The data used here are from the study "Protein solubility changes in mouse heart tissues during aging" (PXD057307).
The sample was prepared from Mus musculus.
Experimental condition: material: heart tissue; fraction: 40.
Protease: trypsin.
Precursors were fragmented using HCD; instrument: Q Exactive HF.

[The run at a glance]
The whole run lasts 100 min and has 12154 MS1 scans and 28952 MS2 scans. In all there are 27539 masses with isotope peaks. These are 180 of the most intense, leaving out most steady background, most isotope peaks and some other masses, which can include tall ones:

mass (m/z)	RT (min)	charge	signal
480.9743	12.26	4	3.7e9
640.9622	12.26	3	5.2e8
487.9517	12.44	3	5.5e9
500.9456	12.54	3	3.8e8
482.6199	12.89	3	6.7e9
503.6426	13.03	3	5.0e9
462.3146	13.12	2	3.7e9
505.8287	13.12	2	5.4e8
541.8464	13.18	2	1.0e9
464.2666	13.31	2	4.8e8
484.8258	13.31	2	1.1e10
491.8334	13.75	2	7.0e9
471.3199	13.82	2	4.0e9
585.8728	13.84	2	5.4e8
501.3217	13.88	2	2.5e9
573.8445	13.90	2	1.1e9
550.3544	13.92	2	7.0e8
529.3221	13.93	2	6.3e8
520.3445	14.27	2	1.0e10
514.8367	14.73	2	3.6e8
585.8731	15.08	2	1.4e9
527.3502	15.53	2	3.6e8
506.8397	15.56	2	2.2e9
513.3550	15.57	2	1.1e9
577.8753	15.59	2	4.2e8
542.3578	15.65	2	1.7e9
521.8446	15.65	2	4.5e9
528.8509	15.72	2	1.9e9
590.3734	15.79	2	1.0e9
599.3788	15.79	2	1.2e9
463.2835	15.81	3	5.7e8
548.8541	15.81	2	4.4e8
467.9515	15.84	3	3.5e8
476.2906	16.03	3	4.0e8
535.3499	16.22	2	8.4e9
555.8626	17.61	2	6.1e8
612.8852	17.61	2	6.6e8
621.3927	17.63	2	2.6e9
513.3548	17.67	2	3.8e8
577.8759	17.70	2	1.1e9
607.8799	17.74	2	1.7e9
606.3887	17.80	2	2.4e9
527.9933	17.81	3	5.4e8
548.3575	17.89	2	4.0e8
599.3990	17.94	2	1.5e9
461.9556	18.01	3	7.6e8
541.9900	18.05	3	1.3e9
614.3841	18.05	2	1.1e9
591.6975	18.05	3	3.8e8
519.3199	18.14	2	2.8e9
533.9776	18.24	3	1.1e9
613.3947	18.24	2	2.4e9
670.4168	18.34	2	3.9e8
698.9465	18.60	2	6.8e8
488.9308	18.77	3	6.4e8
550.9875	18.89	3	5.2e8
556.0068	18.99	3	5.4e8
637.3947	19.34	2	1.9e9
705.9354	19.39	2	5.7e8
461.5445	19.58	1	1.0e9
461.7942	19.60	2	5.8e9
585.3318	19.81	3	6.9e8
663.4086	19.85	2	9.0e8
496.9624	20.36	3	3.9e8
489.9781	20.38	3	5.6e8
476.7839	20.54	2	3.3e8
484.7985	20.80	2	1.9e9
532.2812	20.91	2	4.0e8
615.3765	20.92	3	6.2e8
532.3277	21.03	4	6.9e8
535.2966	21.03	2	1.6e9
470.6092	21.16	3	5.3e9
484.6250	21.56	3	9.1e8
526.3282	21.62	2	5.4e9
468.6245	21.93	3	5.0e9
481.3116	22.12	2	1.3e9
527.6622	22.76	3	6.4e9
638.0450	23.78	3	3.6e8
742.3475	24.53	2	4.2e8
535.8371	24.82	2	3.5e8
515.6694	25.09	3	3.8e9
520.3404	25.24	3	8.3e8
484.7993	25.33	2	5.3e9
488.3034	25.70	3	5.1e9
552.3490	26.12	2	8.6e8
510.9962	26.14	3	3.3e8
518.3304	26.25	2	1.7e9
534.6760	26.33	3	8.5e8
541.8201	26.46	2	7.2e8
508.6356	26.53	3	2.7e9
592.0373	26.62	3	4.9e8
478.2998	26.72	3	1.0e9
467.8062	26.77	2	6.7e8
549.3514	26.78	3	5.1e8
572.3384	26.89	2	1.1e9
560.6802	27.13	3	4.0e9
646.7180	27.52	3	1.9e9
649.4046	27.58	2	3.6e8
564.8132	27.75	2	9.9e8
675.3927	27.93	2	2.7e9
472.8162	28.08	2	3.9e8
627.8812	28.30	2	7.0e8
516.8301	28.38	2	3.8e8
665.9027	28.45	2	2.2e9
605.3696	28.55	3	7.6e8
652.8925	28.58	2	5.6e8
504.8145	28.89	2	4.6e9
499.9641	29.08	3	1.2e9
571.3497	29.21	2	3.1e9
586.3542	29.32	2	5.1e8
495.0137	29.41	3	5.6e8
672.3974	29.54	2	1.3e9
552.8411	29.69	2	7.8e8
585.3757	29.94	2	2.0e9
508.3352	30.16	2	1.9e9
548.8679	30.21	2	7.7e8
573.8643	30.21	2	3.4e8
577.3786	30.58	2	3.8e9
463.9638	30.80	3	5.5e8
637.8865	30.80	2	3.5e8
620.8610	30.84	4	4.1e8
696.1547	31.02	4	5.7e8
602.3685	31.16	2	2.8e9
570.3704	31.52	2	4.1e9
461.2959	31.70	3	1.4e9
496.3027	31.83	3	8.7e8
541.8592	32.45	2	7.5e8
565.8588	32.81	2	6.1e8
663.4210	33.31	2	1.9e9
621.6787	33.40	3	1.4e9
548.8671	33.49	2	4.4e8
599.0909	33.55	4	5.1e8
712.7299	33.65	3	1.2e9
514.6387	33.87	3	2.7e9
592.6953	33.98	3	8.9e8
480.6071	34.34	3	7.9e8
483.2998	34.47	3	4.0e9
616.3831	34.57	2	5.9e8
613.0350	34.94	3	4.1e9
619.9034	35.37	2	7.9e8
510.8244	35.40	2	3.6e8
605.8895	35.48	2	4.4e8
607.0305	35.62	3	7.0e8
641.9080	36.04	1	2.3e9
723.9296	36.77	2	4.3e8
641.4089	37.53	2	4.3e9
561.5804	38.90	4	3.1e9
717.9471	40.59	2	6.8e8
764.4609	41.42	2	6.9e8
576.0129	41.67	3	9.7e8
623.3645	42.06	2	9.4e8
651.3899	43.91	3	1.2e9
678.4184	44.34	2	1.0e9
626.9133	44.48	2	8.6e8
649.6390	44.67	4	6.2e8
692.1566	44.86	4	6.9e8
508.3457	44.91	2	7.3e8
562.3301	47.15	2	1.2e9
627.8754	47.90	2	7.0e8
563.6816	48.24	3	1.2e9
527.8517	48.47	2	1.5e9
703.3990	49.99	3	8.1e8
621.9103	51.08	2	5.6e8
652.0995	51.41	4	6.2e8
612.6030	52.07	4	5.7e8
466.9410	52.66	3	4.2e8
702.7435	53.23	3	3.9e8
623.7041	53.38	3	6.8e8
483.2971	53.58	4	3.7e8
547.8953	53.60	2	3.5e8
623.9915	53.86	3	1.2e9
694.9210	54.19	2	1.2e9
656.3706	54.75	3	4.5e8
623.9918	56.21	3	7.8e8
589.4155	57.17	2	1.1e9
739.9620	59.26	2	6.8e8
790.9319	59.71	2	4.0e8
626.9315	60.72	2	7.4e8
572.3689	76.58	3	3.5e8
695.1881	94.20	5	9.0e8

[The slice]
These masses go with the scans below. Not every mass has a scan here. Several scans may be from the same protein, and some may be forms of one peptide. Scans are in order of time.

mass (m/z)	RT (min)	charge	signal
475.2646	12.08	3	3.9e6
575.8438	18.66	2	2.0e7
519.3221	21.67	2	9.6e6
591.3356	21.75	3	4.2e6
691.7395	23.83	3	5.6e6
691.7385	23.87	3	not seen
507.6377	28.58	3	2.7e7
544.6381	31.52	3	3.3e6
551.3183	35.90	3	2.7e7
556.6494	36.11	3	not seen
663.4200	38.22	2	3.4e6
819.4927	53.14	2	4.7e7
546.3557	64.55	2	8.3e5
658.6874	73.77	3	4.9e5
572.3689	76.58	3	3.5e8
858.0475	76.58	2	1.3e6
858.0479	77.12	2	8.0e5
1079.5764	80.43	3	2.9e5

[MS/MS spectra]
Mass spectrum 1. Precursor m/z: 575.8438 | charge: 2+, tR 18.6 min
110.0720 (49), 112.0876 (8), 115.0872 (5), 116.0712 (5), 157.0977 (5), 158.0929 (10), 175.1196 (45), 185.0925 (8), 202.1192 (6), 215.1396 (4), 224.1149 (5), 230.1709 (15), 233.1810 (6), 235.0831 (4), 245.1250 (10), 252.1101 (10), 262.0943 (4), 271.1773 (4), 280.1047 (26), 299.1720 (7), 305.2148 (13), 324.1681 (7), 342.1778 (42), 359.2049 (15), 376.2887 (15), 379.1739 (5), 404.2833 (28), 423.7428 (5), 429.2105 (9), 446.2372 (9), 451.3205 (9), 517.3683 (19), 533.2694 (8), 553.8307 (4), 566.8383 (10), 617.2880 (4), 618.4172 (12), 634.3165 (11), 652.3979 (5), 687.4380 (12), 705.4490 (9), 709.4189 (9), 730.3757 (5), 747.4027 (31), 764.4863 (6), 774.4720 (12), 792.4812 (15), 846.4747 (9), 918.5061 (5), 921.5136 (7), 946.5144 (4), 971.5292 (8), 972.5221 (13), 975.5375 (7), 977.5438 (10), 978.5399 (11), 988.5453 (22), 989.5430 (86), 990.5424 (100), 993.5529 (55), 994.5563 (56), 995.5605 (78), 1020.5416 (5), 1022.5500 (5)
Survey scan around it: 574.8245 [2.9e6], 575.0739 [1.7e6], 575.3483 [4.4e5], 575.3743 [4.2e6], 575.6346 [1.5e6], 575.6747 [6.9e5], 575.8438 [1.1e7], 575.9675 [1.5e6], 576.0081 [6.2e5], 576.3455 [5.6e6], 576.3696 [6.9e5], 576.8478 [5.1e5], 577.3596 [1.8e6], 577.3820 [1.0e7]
Leading candidate: (tmtpro)-VLTSSPSR
ID confidence: 0.99
Explained peaks:
mz,ion
175.12,y1
342.18,y3-NH3
747.40,y7
404.28,b1
517.37,b2
376.29,a1
792.48,b5
359.20,y3
305.21,cleaved tag
774.47,b5-H2O
618.42,b3
687.44,b4-H2O
634.32,y6
158.09,y1-NH3
566.84,precursor-H2O^2
245.13,y2-NH3
429.21,y4-NH3
705.45,b4
446.24,y4
533.27,y5
112.09,immonium R-NH3
764.49,a5
730.38,y7-NH3
617.29,y6-NH3

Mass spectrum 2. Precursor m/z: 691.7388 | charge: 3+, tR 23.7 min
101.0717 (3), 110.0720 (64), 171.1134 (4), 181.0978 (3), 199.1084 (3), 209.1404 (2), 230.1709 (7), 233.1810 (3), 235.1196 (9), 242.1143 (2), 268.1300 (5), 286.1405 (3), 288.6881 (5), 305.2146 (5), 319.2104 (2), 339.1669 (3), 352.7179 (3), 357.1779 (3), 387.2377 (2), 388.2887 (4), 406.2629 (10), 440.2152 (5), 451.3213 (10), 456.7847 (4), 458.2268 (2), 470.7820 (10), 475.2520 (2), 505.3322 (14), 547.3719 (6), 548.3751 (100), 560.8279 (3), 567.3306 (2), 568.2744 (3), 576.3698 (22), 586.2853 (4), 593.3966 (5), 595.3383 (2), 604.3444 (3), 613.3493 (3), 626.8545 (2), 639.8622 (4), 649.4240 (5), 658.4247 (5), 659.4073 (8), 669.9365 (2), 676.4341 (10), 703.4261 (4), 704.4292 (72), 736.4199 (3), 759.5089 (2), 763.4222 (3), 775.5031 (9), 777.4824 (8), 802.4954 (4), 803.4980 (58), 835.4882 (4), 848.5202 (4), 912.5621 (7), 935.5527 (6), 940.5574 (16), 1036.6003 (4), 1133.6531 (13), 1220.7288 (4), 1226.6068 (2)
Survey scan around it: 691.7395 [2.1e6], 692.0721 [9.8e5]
Leading candidate: (tmtpro)-TVAQVHPTSATQPK(tmtpro)
ID confidence: 0.99
Explained peaks:
mz,ion
548.38,y2
704.43,b4
110.07,immonium H
803.50,b5
576.37,b3
940.56,b6
505.33,b2
1133.65,y8
470.78,b6^2
451.32,y1
676.43,y3
406.26,b1
775.50,a5
235.12,int HP
659.41,y3-NH3
777.48,y4
912.56,a6
935.55,y6
658.42,y3-H2O
268.13,int PTS-H2O
305.21,cleaved tag
848.52,y5
586.29,int PTSATQ
639.86,b10-H2O^2
1036.60,y7
171.11,int VA
199.11,int PT
101.07,immonium Q
604.34,b9-H2O^2
763.42,b12^2
357.18,int PTSA
613.35,b9^2
286.14,int PTS
560.83,b8-H2O^2
181.10,int PT-H2O
626.85,y9-H2O^2
567.33,y8^2
458.23,int PTSAT

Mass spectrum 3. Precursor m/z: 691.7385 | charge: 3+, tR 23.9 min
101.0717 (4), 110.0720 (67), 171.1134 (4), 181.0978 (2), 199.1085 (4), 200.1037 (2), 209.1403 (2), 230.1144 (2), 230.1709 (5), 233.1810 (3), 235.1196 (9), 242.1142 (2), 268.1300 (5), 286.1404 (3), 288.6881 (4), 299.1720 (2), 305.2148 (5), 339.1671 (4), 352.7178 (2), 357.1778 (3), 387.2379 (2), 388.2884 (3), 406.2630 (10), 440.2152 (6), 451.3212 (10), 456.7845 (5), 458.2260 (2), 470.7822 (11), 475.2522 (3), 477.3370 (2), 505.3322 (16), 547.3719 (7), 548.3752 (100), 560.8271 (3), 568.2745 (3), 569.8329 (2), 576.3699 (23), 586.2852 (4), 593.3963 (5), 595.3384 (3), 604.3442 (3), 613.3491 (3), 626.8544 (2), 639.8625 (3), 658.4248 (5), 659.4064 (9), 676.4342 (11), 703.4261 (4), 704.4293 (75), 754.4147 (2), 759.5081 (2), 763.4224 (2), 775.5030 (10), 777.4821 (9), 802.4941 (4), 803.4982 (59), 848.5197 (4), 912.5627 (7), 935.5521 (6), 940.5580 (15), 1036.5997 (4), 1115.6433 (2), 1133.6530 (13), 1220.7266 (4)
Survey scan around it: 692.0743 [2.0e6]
The same precursor as scan 2 and at about the same time. Shared peaks include scan 2's y1, y2, y3, y4, y5, y6, y7 and y8.
Leading candidate: (tmtpro)-TVAQVHPTSATQPK(tmtpro)
ID confidence: 0.99
Explained peaks:
mz,ion
548.38,y2
704.43,b4
110.07,immonium H
803.50,b5
576.37,b3
505.33,b2
940.56,b6
1133.65,y8
470.78,b6^2
676.43,y3
451.32,y1
406.26,b1
775.50,a5
235.12,int HP
659.41,y3-NH3
777.48,y4
912.56,a6
935.55,y6
268.13,int PTS-H2O
658.42,y3-H2O
305.21,cleaved tag
848.52,y5
171.11,int VA
586.29,int PTSATQ
1036.60,y7
101.07,immonium Q
199.11,int PT
639.86,b10-H2O^2
357.18,int PTSA
286.14,int PTS
560.83,b8-H2O^2
604.34,b9-H2O^2
613.35,b9^2
230.11,int TQ
458.23,int PTSAT
569.83,b8^2
181.10,int PT-H2O
763.42,b12^2
200.10,int AQ
626.85,y9-H2O^2
754.41,b12-H2O^2
477.34,a2
1115.64,y8-H2O
299.17,int VAQ

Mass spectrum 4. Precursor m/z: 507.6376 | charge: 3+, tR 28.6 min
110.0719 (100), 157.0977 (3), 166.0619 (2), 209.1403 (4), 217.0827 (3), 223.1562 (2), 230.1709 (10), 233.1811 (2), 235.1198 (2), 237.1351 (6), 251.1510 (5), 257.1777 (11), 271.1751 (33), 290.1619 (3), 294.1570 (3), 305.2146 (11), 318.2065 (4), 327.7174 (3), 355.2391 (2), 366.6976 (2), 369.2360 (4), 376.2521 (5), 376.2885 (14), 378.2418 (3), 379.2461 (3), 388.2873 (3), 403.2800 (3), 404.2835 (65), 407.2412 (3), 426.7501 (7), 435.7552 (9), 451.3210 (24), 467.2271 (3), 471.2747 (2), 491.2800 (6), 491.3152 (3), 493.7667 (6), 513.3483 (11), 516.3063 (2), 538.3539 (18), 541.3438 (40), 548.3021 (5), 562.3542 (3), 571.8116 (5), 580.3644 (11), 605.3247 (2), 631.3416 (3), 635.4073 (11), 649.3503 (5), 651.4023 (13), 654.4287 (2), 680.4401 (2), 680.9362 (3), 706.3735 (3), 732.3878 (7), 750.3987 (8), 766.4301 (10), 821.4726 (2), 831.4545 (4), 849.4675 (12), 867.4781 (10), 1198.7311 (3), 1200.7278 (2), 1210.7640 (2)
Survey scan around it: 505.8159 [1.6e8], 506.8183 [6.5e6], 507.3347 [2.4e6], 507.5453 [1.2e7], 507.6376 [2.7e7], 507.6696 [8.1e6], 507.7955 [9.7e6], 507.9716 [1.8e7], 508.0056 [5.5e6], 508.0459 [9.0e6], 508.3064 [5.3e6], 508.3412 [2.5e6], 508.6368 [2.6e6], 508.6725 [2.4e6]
Leading candidate: (tmtpro)-VHLTDAEK(tmtpro)
ID confidence: 0.99
Explained peaks:
mz,ion
110.07,immonium H
404.28,b1
541.34,b2
271.18,b2^2
451.32,y1
376.29,a1
651.40,y3
849.47,y5-H2O
305.21,cleaved tag
580.36,y2
513.35,a2
766.43,y4
867.48,y5
435.76,b5^2
426.75,b5-H2O^2
251.15,int HL
369.24,b4-H2O^2
562.35,y2-H2O
327.72,b3^2
378.24,b4^2
467.23,int HLTD
217.08,int TD
223.16,int HL-CO
471.27,b6^2
654.43,b3

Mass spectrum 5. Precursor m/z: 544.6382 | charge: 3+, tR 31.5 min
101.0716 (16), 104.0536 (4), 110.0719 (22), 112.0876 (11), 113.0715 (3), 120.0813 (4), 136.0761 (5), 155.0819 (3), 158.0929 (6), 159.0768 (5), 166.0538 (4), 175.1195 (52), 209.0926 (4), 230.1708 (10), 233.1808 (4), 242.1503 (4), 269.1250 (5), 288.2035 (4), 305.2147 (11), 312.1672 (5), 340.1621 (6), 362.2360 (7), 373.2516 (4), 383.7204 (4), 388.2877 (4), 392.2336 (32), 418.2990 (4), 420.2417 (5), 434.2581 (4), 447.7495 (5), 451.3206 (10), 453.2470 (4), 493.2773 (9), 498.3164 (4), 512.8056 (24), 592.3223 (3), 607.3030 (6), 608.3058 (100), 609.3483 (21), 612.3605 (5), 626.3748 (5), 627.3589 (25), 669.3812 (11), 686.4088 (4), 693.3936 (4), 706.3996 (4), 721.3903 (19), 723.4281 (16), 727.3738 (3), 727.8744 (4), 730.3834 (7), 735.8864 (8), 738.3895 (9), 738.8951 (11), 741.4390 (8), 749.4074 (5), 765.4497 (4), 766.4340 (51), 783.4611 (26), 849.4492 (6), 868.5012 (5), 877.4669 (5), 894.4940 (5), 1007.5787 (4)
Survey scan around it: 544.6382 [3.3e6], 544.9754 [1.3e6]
Leading candidate: (tmtpro)-GMDLQPGNALRR
ID confidence: 0.99
Explained peaks:
mz,ion
608.31,b3
175.12,y1
766.43,y7-NH3
392.23,y7^2
783.46,y7
512.81,y9^2
609.35,int PGNALR
721.39,b4
101.07,immonium Q
669.38,y6-NH3
305.21,cleaved tag
112.09,immonium R-NH3
493.28,b2
362.24,b1
849.45,b5
340.16,int PGNA
158.09,y1-NH3
612.36,y5-NH3
894.49,y8-NH3
269.13,int PGN
447.75,y8-NH3^2
686.41,y6
1007.58,y9-NH3
383.72,y7-NH3^2
453.25,int PGNAL
693.39,a4
104.05,immonium M
498.32,y4-NH3
242.15,int LQ
155.08,int PG

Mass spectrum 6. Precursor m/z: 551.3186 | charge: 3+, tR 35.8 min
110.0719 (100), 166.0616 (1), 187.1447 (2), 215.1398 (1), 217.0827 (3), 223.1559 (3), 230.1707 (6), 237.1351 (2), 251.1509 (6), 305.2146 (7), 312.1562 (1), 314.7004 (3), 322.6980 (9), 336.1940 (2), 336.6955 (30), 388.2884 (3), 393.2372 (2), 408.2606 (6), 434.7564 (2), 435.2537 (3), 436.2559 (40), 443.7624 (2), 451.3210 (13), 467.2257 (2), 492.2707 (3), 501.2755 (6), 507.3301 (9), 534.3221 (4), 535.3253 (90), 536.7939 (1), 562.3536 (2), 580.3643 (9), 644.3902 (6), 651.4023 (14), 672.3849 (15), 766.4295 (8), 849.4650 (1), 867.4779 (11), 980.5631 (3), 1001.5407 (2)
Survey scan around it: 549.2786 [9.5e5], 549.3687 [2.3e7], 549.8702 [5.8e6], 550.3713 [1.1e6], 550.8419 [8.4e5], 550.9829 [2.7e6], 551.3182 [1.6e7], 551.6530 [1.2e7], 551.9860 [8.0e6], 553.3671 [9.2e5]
Against scan 4, the neutral mass is about 131.04 Da heavier. Recurring here: that scan's y1, y2, y3, y4 and y5. Moved by the same mass, divided by the ion's charge: scan 4's b1 to 535.33 (b2 here), b2 to 672.38 (b3 here), b2^2 to 336.70 (b3^2 here), b3^2 to 393.24 (b4^2 here), b4^2 to 443.76 (b5^2 here).
Leading candidate: (tmtpro)-MVHLTDAEK(tmtpro)
ID confidence: 0.99
Explained peaks:
mz,ion
110.07,immonium H
535.33,b2
436.26,b1
336.70,b3^2
672.38,b3
651.40,y3
451.32,y1
867.48,y5
580.36,y2
507.33,a2
766.43,y4
305.21,cleaved tag
251.15,int HL
644.39,a3
501.28,b6^2
408.26,a1
492.27,b6-H2O^2
980.56,y6
223.16,int HL-CO
217.08,int TD
562.35,y2-H2O
467.23,int HLTD
237.14,int VH
443.76,b5^2
434.76,b5-H2O^2
393.24,b4^2
187.14,int LT-CO
1001.54,b6
536.79,b7^2
215.14,int LT
849.47,y5-H2O

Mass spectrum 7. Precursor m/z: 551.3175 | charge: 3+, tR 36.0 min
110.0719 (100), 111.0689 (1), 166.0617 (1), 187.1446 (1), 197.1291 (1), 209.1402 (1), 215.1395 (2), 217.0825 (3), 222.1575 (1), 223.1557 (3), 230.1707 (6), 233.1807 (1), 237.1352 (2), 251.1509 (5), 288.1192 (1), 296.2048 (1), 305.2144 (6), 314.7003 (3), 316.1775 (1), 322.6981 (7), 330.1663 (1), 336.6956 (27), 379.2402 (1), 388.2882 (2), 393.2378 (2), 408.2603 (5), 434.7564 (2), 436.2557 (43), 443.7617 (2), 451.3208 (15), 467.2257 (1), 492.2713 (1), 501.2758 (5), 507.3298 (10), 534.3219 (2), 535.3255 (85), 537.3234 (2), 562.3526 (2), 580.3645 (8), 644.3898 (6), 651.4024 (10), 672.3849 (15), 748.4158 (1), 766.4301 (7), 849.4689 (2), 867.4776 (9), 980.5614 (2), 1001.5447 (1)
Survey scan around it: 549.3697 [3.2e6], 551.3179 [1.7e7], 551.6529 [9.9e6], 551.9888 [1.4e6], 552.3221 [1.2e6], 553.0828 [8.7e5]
The same precursor as scan 6 and at about the same time. Shared peaks include that scan's b6, b6^2, y1, y2, y3, y4, y5 and y6.
Leading candidate: (tmtpro)-MVHLTDAEK(tmtpro)
ID confidence: 0.99
Explained peaks:
mz,ion
110.07,immonium H
535.33,b2
436.26,b1
336.70,b3^2
672.38,b3
451.32,y1
651.40,y3
507.33,a2
867.48,y5
580.36,y2
766.43,y4
305.21,cleaved tag
644.39,a3
501.28,b6^2
408.26,a1
251.15,int HL
223.16,int HL-CO
217.08,int TD
434.76,b5-H2O^2
980.56,y6
237.14,int VH
393.24,b4^2
562.35,y2-H2O
849.47,y5-H2O
443.76,b5^2
215.14,int LT
492.27,b6-H2O^2
1001.54,b6
748.42,y4-H2O
187.14,int LT-CO
467.23,int HLTD
209.14,int VH-CO
197.13,int LT-H2O
288.12,int TDA
330.17,int LTD

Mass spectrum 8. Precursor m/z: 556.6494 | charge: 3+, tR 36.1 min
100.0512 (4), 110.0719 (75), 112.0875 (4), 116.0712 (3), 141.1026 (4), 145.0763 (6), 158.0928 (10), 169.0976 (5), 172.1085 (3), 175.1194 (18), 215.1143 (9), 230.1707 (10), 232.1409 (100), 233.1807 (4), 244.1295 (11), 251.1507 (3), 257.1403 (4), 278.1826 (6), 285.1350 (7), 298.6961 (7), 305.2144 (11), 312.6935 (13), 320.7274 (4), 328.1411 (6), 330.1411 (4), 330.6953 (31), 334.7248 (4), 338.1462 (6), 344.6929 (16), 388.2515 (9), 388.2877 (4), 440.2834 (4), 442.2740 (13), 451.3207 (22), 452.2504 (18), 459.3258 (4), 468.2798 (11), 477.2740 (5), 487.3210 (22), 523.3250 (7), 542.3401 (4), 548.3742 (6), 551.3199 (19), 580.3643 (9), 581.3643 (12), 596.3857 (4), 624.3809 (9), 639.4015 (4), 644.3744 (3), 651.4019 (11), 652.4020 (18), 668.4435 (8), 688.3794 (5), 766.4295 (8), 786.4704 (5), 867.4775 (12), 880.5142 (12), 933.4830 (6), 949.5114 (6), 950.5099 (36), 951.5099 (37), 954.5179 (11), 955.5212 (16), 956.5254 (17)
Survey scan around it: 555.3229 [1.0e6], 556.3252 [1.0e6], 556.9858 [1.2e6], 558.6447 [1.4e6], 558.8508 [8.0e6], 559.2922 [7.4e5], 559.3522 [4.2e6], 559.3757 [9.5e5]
Compared with scan 6, this peptide measures about 15.99 Da heavier. Shared peaks include that scan's y1, y2, y3, y4 and y5. Moved by the same mass, divided by the ion's charge: scan 6's b1 to 452.25, b2 to 551.32, b3 to 688.38, b3^2 to 344.69.
Leading candidate: (tmtpro)-M(ox)VHLTDAEK(tmtpro)
ID confidence: 0.99
Explained peaks:
mz,ion
110.07,immonium H
451.32,y1
487.32,b2-CH4SO
551.32,b2
452.25,b1
344.69,b3^2
867.48,y5
305.21,cleaved tag
651.40,y3
580.36,y2
624.38,b3-CH4SO
766.43,y4
523.33,a2
688.38,b3

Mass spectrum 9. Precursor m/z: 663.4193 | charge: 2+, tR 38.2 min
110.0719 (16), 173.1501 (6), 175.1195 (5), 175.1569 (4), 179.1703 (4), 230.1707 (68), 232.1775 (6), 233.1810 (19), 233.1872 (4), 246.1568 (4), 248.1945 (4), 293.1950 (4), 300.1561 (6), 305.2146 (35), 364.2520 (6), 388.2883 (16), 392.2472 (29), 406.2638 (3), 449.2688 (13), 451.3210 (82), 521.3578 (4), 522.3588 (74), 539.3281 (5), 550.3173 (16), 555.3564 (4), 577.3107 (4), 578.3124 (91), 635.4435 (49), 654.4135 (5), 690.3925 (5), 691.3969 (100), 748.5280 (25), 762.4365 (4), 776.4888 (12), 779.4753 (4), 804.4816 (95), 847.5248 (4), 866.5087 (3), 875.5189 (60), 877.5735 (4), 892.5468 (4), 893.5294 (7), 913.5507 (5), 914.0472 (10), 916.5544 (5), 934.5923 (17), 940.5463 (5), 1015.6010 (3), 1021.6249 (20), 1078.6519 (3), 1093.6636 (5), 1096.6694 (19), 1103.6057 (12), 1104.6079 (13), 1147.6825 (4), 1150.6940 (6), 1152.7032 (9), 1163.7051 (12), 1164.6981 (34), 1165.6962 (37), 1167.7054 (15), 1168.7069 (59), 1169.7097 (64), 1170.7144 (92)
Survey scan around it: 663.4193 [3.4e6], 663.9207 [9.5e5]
Leading candidate: (tmtpro)-SGELLAK(tmtpro)
ID confidence: 0.99
Explained peaks:
mz,ion
691.40,b4
804.48,b5
578.31,b3
451.32,y1
522.36,y2
875.52,b6
635.44,y3
305.21,cleaved tag
392.25,b1
748.53,y4
934.59,y6
550.32,a3
449.27,b2
776.49,a5
364.25,a1
300.16,int GEL
654.41,precursor-H2O^2
877.57,y5
847.52,a6

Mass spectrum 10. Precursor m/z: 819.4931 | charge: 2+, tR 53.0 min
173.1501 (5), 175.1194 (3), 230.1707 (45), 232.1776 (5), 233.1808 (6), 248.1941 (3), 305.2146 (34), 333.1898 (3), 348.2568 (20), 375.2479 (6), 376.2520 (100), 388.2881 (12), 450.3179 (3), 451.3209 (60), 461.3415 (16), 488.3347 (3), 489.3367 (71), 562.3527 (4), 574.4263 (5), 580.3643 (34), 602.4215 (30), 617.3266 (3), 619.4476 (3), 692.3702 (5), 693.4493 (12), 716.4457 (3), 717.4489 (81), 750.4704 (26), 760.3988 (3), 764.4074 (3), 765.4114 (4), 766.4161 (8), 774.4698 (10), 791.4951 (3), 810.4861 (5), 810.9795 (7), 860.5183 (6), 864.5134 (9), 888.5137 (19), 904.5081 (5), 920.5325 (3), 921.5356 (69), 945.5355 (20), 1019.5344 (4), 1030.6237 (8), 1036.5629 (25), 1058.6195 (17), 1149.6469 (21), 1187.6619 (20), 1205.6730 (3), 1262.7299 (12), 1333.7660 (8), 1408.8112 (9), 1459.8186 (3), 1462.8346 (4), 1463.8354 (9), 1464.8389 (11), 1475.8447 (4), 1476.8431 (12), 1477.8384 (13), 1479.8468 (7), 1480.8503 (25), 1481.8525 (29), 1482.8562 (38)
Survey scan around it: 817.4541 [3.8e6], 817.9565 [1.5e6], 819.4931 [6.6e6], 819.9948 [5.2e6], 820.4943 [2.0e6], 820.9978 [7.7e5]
Leading candidate: (tmtpro)-AILDGNGLEK(tmtpro)
ID confidence: 0.99
Explained peaks:
mz,ion
376.25,b1
717.45,b4
489.34,b2
921.54,y6
451.32,y1
580.36,y2
305.21,cleaved tag
602.42,b3
750.47,y4
1036.56,y7
1149.65,y8
945.54,b7
348.26,a1
1187.66,b9
888.51,b6
1058.62,b8
461.34,a2
1262.73,y9
693.45,y3
774.47,b5
864.51,y5
1030.62,a8
810.98,precursor-NH3^2
860.52,a6
904.51,y6-NH3
810.49,precursor-H2O^2
574.43,a3
562.35,y2-H2O
1019.53,y7-NH3

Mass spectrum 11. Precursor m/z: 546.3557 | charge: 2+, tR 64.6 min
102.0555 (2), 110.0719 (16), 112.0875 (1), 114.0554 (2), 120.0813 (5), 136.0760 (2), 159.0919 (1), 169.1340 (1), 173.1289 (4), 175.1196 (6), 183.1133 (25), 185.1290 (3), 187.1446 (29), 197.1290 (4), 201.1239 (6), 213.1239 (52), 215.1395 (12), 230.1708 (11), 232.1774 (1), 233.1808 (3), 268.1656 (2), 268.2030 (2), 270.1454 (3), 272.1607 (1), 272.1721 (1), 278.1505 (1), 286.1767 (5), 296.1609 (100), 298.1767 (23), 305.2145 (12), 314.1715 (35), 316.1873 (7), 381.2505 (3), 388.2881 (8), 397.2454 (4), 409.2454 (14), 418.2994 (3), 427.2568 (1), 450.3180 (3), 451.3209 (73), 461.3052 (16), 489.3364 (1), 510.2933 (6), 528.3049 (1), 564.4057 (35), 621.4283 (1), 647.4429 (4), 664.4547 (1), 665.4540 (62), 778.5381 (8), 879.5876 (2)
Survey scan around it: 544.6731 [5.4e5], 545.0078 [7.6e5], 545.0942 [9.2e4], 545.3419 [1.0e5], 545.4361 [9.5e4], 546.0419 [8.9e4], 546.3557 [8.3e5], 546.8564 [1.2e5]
Leading candidate: (ac)-AVTITLK(tmtpro)
ID confidence: 0.99
Explained peaks:
mz,ion
296.16,b3-H2O
451.32,y1
665.45,y3
213.12,b2
314.17,b3
564.41,y2
187.14,int TI-CO
183.11,int VT-H2O
298.18,int TIT-H2O
409.25,b4-H2O
215.14,int TI
305.21,cleaved tag
778.54,y4
316.19,int TIT
201.12,int VT
510.29,b5-H2O
286.18,a3
173.13,int VT-CO
647.44,y3-H2O
197.13,int TI-H2O
185.13,a2
879.59,y5
114.06,b1
528.30,b5
427.26,b4

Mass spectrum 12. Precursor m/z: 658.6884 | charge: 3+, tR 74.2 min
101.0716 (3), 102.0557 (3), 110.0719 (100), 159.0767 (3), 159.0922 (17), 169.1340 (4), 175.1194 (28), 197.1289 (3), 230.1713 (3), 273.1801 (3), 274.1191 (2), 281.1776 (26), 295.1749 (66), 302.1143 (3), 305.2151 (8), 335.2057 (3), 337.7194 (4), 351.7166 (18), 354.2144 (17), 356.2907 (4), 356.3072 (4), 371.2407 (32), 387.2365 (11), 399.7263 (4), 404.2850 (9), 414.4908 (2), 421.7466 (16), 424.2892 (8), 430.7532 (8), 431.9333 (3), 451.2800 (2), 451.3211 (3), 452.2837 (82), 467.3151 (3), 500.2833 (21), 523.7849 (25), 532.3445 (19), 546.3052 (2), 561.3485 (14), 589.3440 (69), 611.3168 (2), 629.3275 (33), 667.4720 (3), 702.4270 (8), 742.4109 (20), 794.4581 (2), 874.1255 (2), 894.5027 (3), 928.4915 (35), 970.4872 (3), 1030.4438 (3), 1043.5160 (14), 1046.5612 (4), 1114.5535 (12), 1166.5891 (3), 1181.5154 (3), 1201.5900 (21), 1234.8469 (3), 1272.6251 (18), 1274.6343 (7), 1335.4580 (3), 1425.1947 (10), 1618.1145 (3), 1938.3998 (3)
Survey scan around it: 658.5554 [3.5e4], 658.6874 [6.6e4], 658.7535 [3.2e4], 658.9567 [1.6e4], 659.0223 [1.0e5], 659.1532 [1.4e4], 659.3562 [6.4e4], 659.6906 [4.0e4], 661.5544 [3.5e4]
Leading candidate: (tmtpro)-FHLASADWIEEPVR
ID confidence: 0.99
Explained peaks:
mz,ion
110.07,immonium H
452.28,b1
589.34,b2
295.17,b2^2
928.49,y7
629.33,y5
371.24,y3
175.12,y1
523.78,b7^2
1201.59,y10
500.28,y4
742.41,y6
1272.63,y11
351.72,b3^2
354.21,y3-NH3
159.09,immonium W
421.75,b5-H2O^2
1043.52,y8
561.35,a2
1114.55,y9
387.24,b4^2
305.22,cleaved tag
702.43,b3
430.75,b5^2
424.29,a1
1046.56,b7
169.13,int PV-CO
159.08,int AS
197.13,int PV
302.11,int DW
102.06,immonium E
611.32,y5-H2O
274.12,int DW-CO

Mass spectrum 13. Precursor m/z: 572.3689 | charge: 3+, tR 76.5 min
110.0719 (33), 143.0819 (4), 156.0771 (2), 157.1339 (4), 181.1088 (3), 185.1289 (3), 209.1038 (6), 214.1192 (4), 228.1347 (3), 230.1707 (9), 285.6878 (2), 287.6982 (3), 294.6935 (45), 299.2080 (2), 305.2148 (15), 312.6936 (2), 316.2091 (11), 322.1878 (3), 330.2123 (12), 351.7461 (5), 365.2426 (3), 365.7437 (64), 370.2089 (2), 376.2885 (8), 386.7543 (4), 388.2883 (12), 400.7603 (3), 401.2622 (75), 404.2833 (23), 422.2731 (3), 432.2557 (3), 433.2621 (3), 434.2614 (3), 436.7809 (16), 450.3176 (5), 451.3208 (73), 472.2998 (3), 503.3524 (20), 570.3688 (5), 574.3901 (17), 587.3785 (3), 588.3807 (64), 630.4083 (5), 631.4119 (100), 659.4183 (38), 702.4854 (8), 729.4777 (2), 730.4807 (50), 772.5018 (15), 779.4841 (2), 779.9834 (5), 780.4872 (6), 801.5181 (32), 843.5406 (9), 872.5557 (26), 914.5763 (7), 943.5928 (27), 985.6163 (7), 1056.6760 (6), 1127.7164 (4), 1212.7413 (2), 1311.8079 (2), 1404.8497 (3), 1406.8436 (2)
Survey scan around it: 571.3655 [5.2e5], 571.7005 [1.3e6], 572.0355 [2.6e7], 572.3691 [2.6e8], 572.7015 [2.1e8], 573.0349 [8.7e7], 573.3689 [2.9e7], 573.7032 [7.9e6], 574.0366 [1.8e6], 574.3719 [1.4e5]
Leading candidate: (tmtpro)-VVAGVAAALAHK(tmtpro)
ID confidence: 0.99
Explained peaks:
mz,ion
631.41,b4
451.32,y1
588.38,y2
730.48,b5
294.69,y2^2
659.42,y3
110.07,immonium H
801.52,b6
943.59,b8
872.56,b7
404.28,b1
503.35,b2
574.39,b3
305.21,cleaved tag
772.50,y4
330.21,y3^2
843.54,y5
376.29,a1
702.49,a5
985.62,y7
914.58,y6
209.10,int AH
1056.68,b9
570.37,y2-H2O
143.08,int AA
157.13,int AL-CO
1127.72,b10
386.75,y4^2
214.12,int AAA
228.13,int VAG
422.27,y5^2
181.11,int AH-CO
322.19,int LAH
185.13,int AL
1212.74,y10
1311.81,y11

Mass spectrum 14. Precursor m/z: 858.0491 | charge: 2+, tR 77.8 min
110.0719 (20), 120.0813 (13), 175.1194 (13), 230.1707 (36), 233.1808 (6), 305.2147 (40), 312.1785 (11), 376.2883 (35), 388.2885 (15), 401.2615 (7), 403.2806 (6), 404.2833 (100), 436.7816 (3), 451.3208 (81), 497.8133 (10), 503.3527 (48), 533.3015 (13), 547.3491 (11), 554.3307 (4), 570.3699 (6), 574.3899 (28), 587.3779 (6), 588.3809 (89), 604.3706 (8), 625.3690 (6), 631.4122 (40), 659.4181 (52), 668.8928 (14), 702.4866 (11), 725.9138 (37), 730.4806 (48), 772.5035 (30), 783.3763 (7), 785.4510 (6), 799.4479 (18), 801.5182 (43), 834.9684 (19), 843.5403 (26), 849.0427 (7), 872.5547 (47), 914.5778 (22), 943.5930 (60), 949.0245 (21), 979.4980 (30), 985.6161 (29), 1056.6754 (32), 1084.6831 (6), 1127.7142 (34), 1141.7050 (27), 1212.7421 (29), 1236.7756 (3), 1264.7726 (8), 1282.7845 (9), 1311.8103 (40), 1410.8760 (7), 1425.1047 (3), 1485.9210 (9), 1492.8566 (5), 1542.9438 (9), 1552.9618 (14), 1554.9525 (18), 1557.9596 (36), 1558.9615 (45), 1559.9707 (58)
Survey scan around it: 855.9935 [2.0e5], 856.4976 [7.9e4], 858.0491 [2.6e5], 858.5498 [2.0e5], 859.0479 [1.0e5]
Same neutral mass as scan 13, at another charge. Shared peaks include that scan's y2, y3, y4, y5, y6, y7, y10 and y11.
Leading candidate: (tmtpro)-VVAGVAAALAHK(tmtpro)
ID confidence: 0.99
Explained peaks:
mz,ion
404.28,b1
588.38,y2
451.32,y1
943.59,b8
659.42,y3
503.35,b2
730.48,b5
872.55,b7
801.52,b6
305.21,cleaved tag
631.41,b4
1311.81,y11
376.29,a1
1127.71,b10
1056.68,b9
772.50,y4
1212.74,y10
985.62,y7
574.39,b3
1141.71,y9
843.54,y5
914.58,y6
110.07,immonium H
702.49,a5
1264.77,b11
849.04,precursor-H2O^2
570.37,y2-H2O
1084.68,y8
1236.78,a11

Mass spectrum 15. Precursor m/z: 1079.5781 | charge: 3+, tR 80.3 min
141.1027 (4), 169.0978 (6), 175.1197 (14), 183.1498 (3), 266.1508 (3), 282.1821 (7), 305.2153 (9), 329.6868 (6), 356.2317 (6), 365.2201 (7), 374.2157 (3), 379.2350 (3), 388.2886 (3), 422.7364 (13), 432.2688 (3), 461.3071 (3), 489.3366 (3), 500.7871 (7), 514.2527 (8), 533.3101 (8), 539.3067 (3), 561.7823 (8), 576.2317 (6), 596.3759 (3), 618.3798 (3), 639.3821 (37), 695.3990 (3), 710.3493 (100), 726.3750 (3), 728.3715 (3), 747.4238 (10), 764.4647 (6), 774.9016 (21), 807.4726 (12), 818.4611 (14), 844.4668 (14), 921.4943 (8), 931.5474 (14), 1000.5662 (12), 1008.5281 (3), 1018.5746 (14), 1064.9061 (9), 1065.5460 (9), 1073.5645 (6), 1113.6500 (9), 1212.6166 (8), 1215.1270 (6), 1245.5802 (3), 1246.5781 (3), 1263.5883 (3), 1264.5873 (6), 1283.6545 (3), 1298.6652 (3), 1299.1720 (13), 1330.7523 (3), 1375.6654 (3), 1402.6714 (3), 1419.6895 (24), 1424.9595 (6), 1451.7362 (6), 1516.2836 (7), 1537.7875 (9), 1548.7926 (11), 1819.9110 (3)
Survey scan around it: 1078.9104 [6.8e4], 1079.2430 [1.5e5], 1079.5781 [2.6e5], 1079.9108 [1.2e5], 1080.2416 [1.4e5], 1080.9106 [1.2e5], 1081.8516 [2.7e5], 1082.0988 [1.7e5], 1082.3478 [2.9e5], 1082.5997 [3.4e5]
Leading candidate: (tmtpro)-ALEEALSIQASPSSPPAAFGSPEGVGGHLR
ID confidence: 0.90
Explained peaks:
mz,ion
774.90,y16^2
175.12,y1
931.55,b6
818.46,b5
1018.57,b7
1000.57,b7-H2O
1548.79,y16
747.42,b4
305.22,cleaved tag
1113.65,b8-H2O
1065.55,y11
1212.62,y12
921.49,y9
1073.56,precursor-H2O^3
1451.74,y15
1819.91,y19
618.38,b3
1330.75,b10
539.31,y5
695.40,y7
1008.53,y10
489.34,b2
1283.65,y13
266.15,int PPA
726.38,y15^2

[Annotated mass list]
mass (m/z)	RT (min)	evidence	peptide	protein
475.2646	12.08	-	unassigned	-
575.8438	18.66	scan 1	(tmtpro)-VLTSSPSR	Phldb1
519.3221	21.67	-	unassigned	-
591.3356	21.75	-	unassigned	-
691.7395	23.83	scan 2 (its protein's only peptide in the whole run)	(tmtpro)-TVAQVHPTSATQPK(tmtpro)	Akap1 (rests on one peptide)
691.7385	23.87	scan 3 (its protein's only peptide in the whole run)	(tmtpro)-TVAQVHPTSATQPK(tmtpro)	Akap1 (rests on one peptide)
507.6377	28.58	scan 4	(tmtpro)-VHLTDAEK(tmtpro)	Hbb-bs (or a close relative)
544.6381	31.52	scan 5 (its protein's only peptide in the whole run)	(tmtpro)-GMDLQPGNALRR	Lrrc47 (rests on one peptide)
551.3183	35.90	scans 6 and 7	(tmtpro)-MVHLTDAEK(tmtpro)	Hbb-bs (or a close relative)
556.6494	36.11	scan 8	(tmtpro)-M(ox)VHLTDAEK(tmtpro)	Hbb-bs (or a close relative)
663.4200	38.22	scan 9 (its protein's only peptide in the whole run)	(tmtpro)-SGELLAK(tmtpro)	Cops3 (rests on one peptide)
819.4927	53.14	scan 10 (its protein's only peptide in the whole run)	(tmtpro)-AILDGNGLEK(tmtpro)	Ptgr2 (rests on one peptide)
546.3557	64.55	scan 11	(ac)-AVTITLK(tmtpro)	Rad23a
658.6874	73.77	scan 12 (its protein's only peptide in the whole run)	(tmtpro)-FHLASADWIEEPVR	Mrpl58 (rests on one peptide)
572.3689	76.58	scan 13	(tmtpro)-VVAGVAAALAHK(tmtpro)	Hbb-bs
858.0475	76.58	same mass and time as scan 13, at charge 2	(tmtpro)-VVAGVAAALAHK(tmtpro)	Hbb-bs
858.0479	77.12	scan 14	(tmtpro)-VVAGVAAALAHK(tmtpro)	Hbb-bs
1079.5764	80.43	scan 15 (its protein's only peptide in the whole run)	(tmtpro)-ALEEALSIQASPSSPPAAFGSPEGVGGHLR	Tnip1 (rests on one peptide)

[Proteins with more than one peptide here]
- Scans 4, 6, 7, 8, 13 and 14: 3 peptides of Beta-globin (Hbb-bs, A8DUK4). These scans cover residues 1-9 and 134-145 of its 147 residues. 2 of the peptides could also come from a close relative.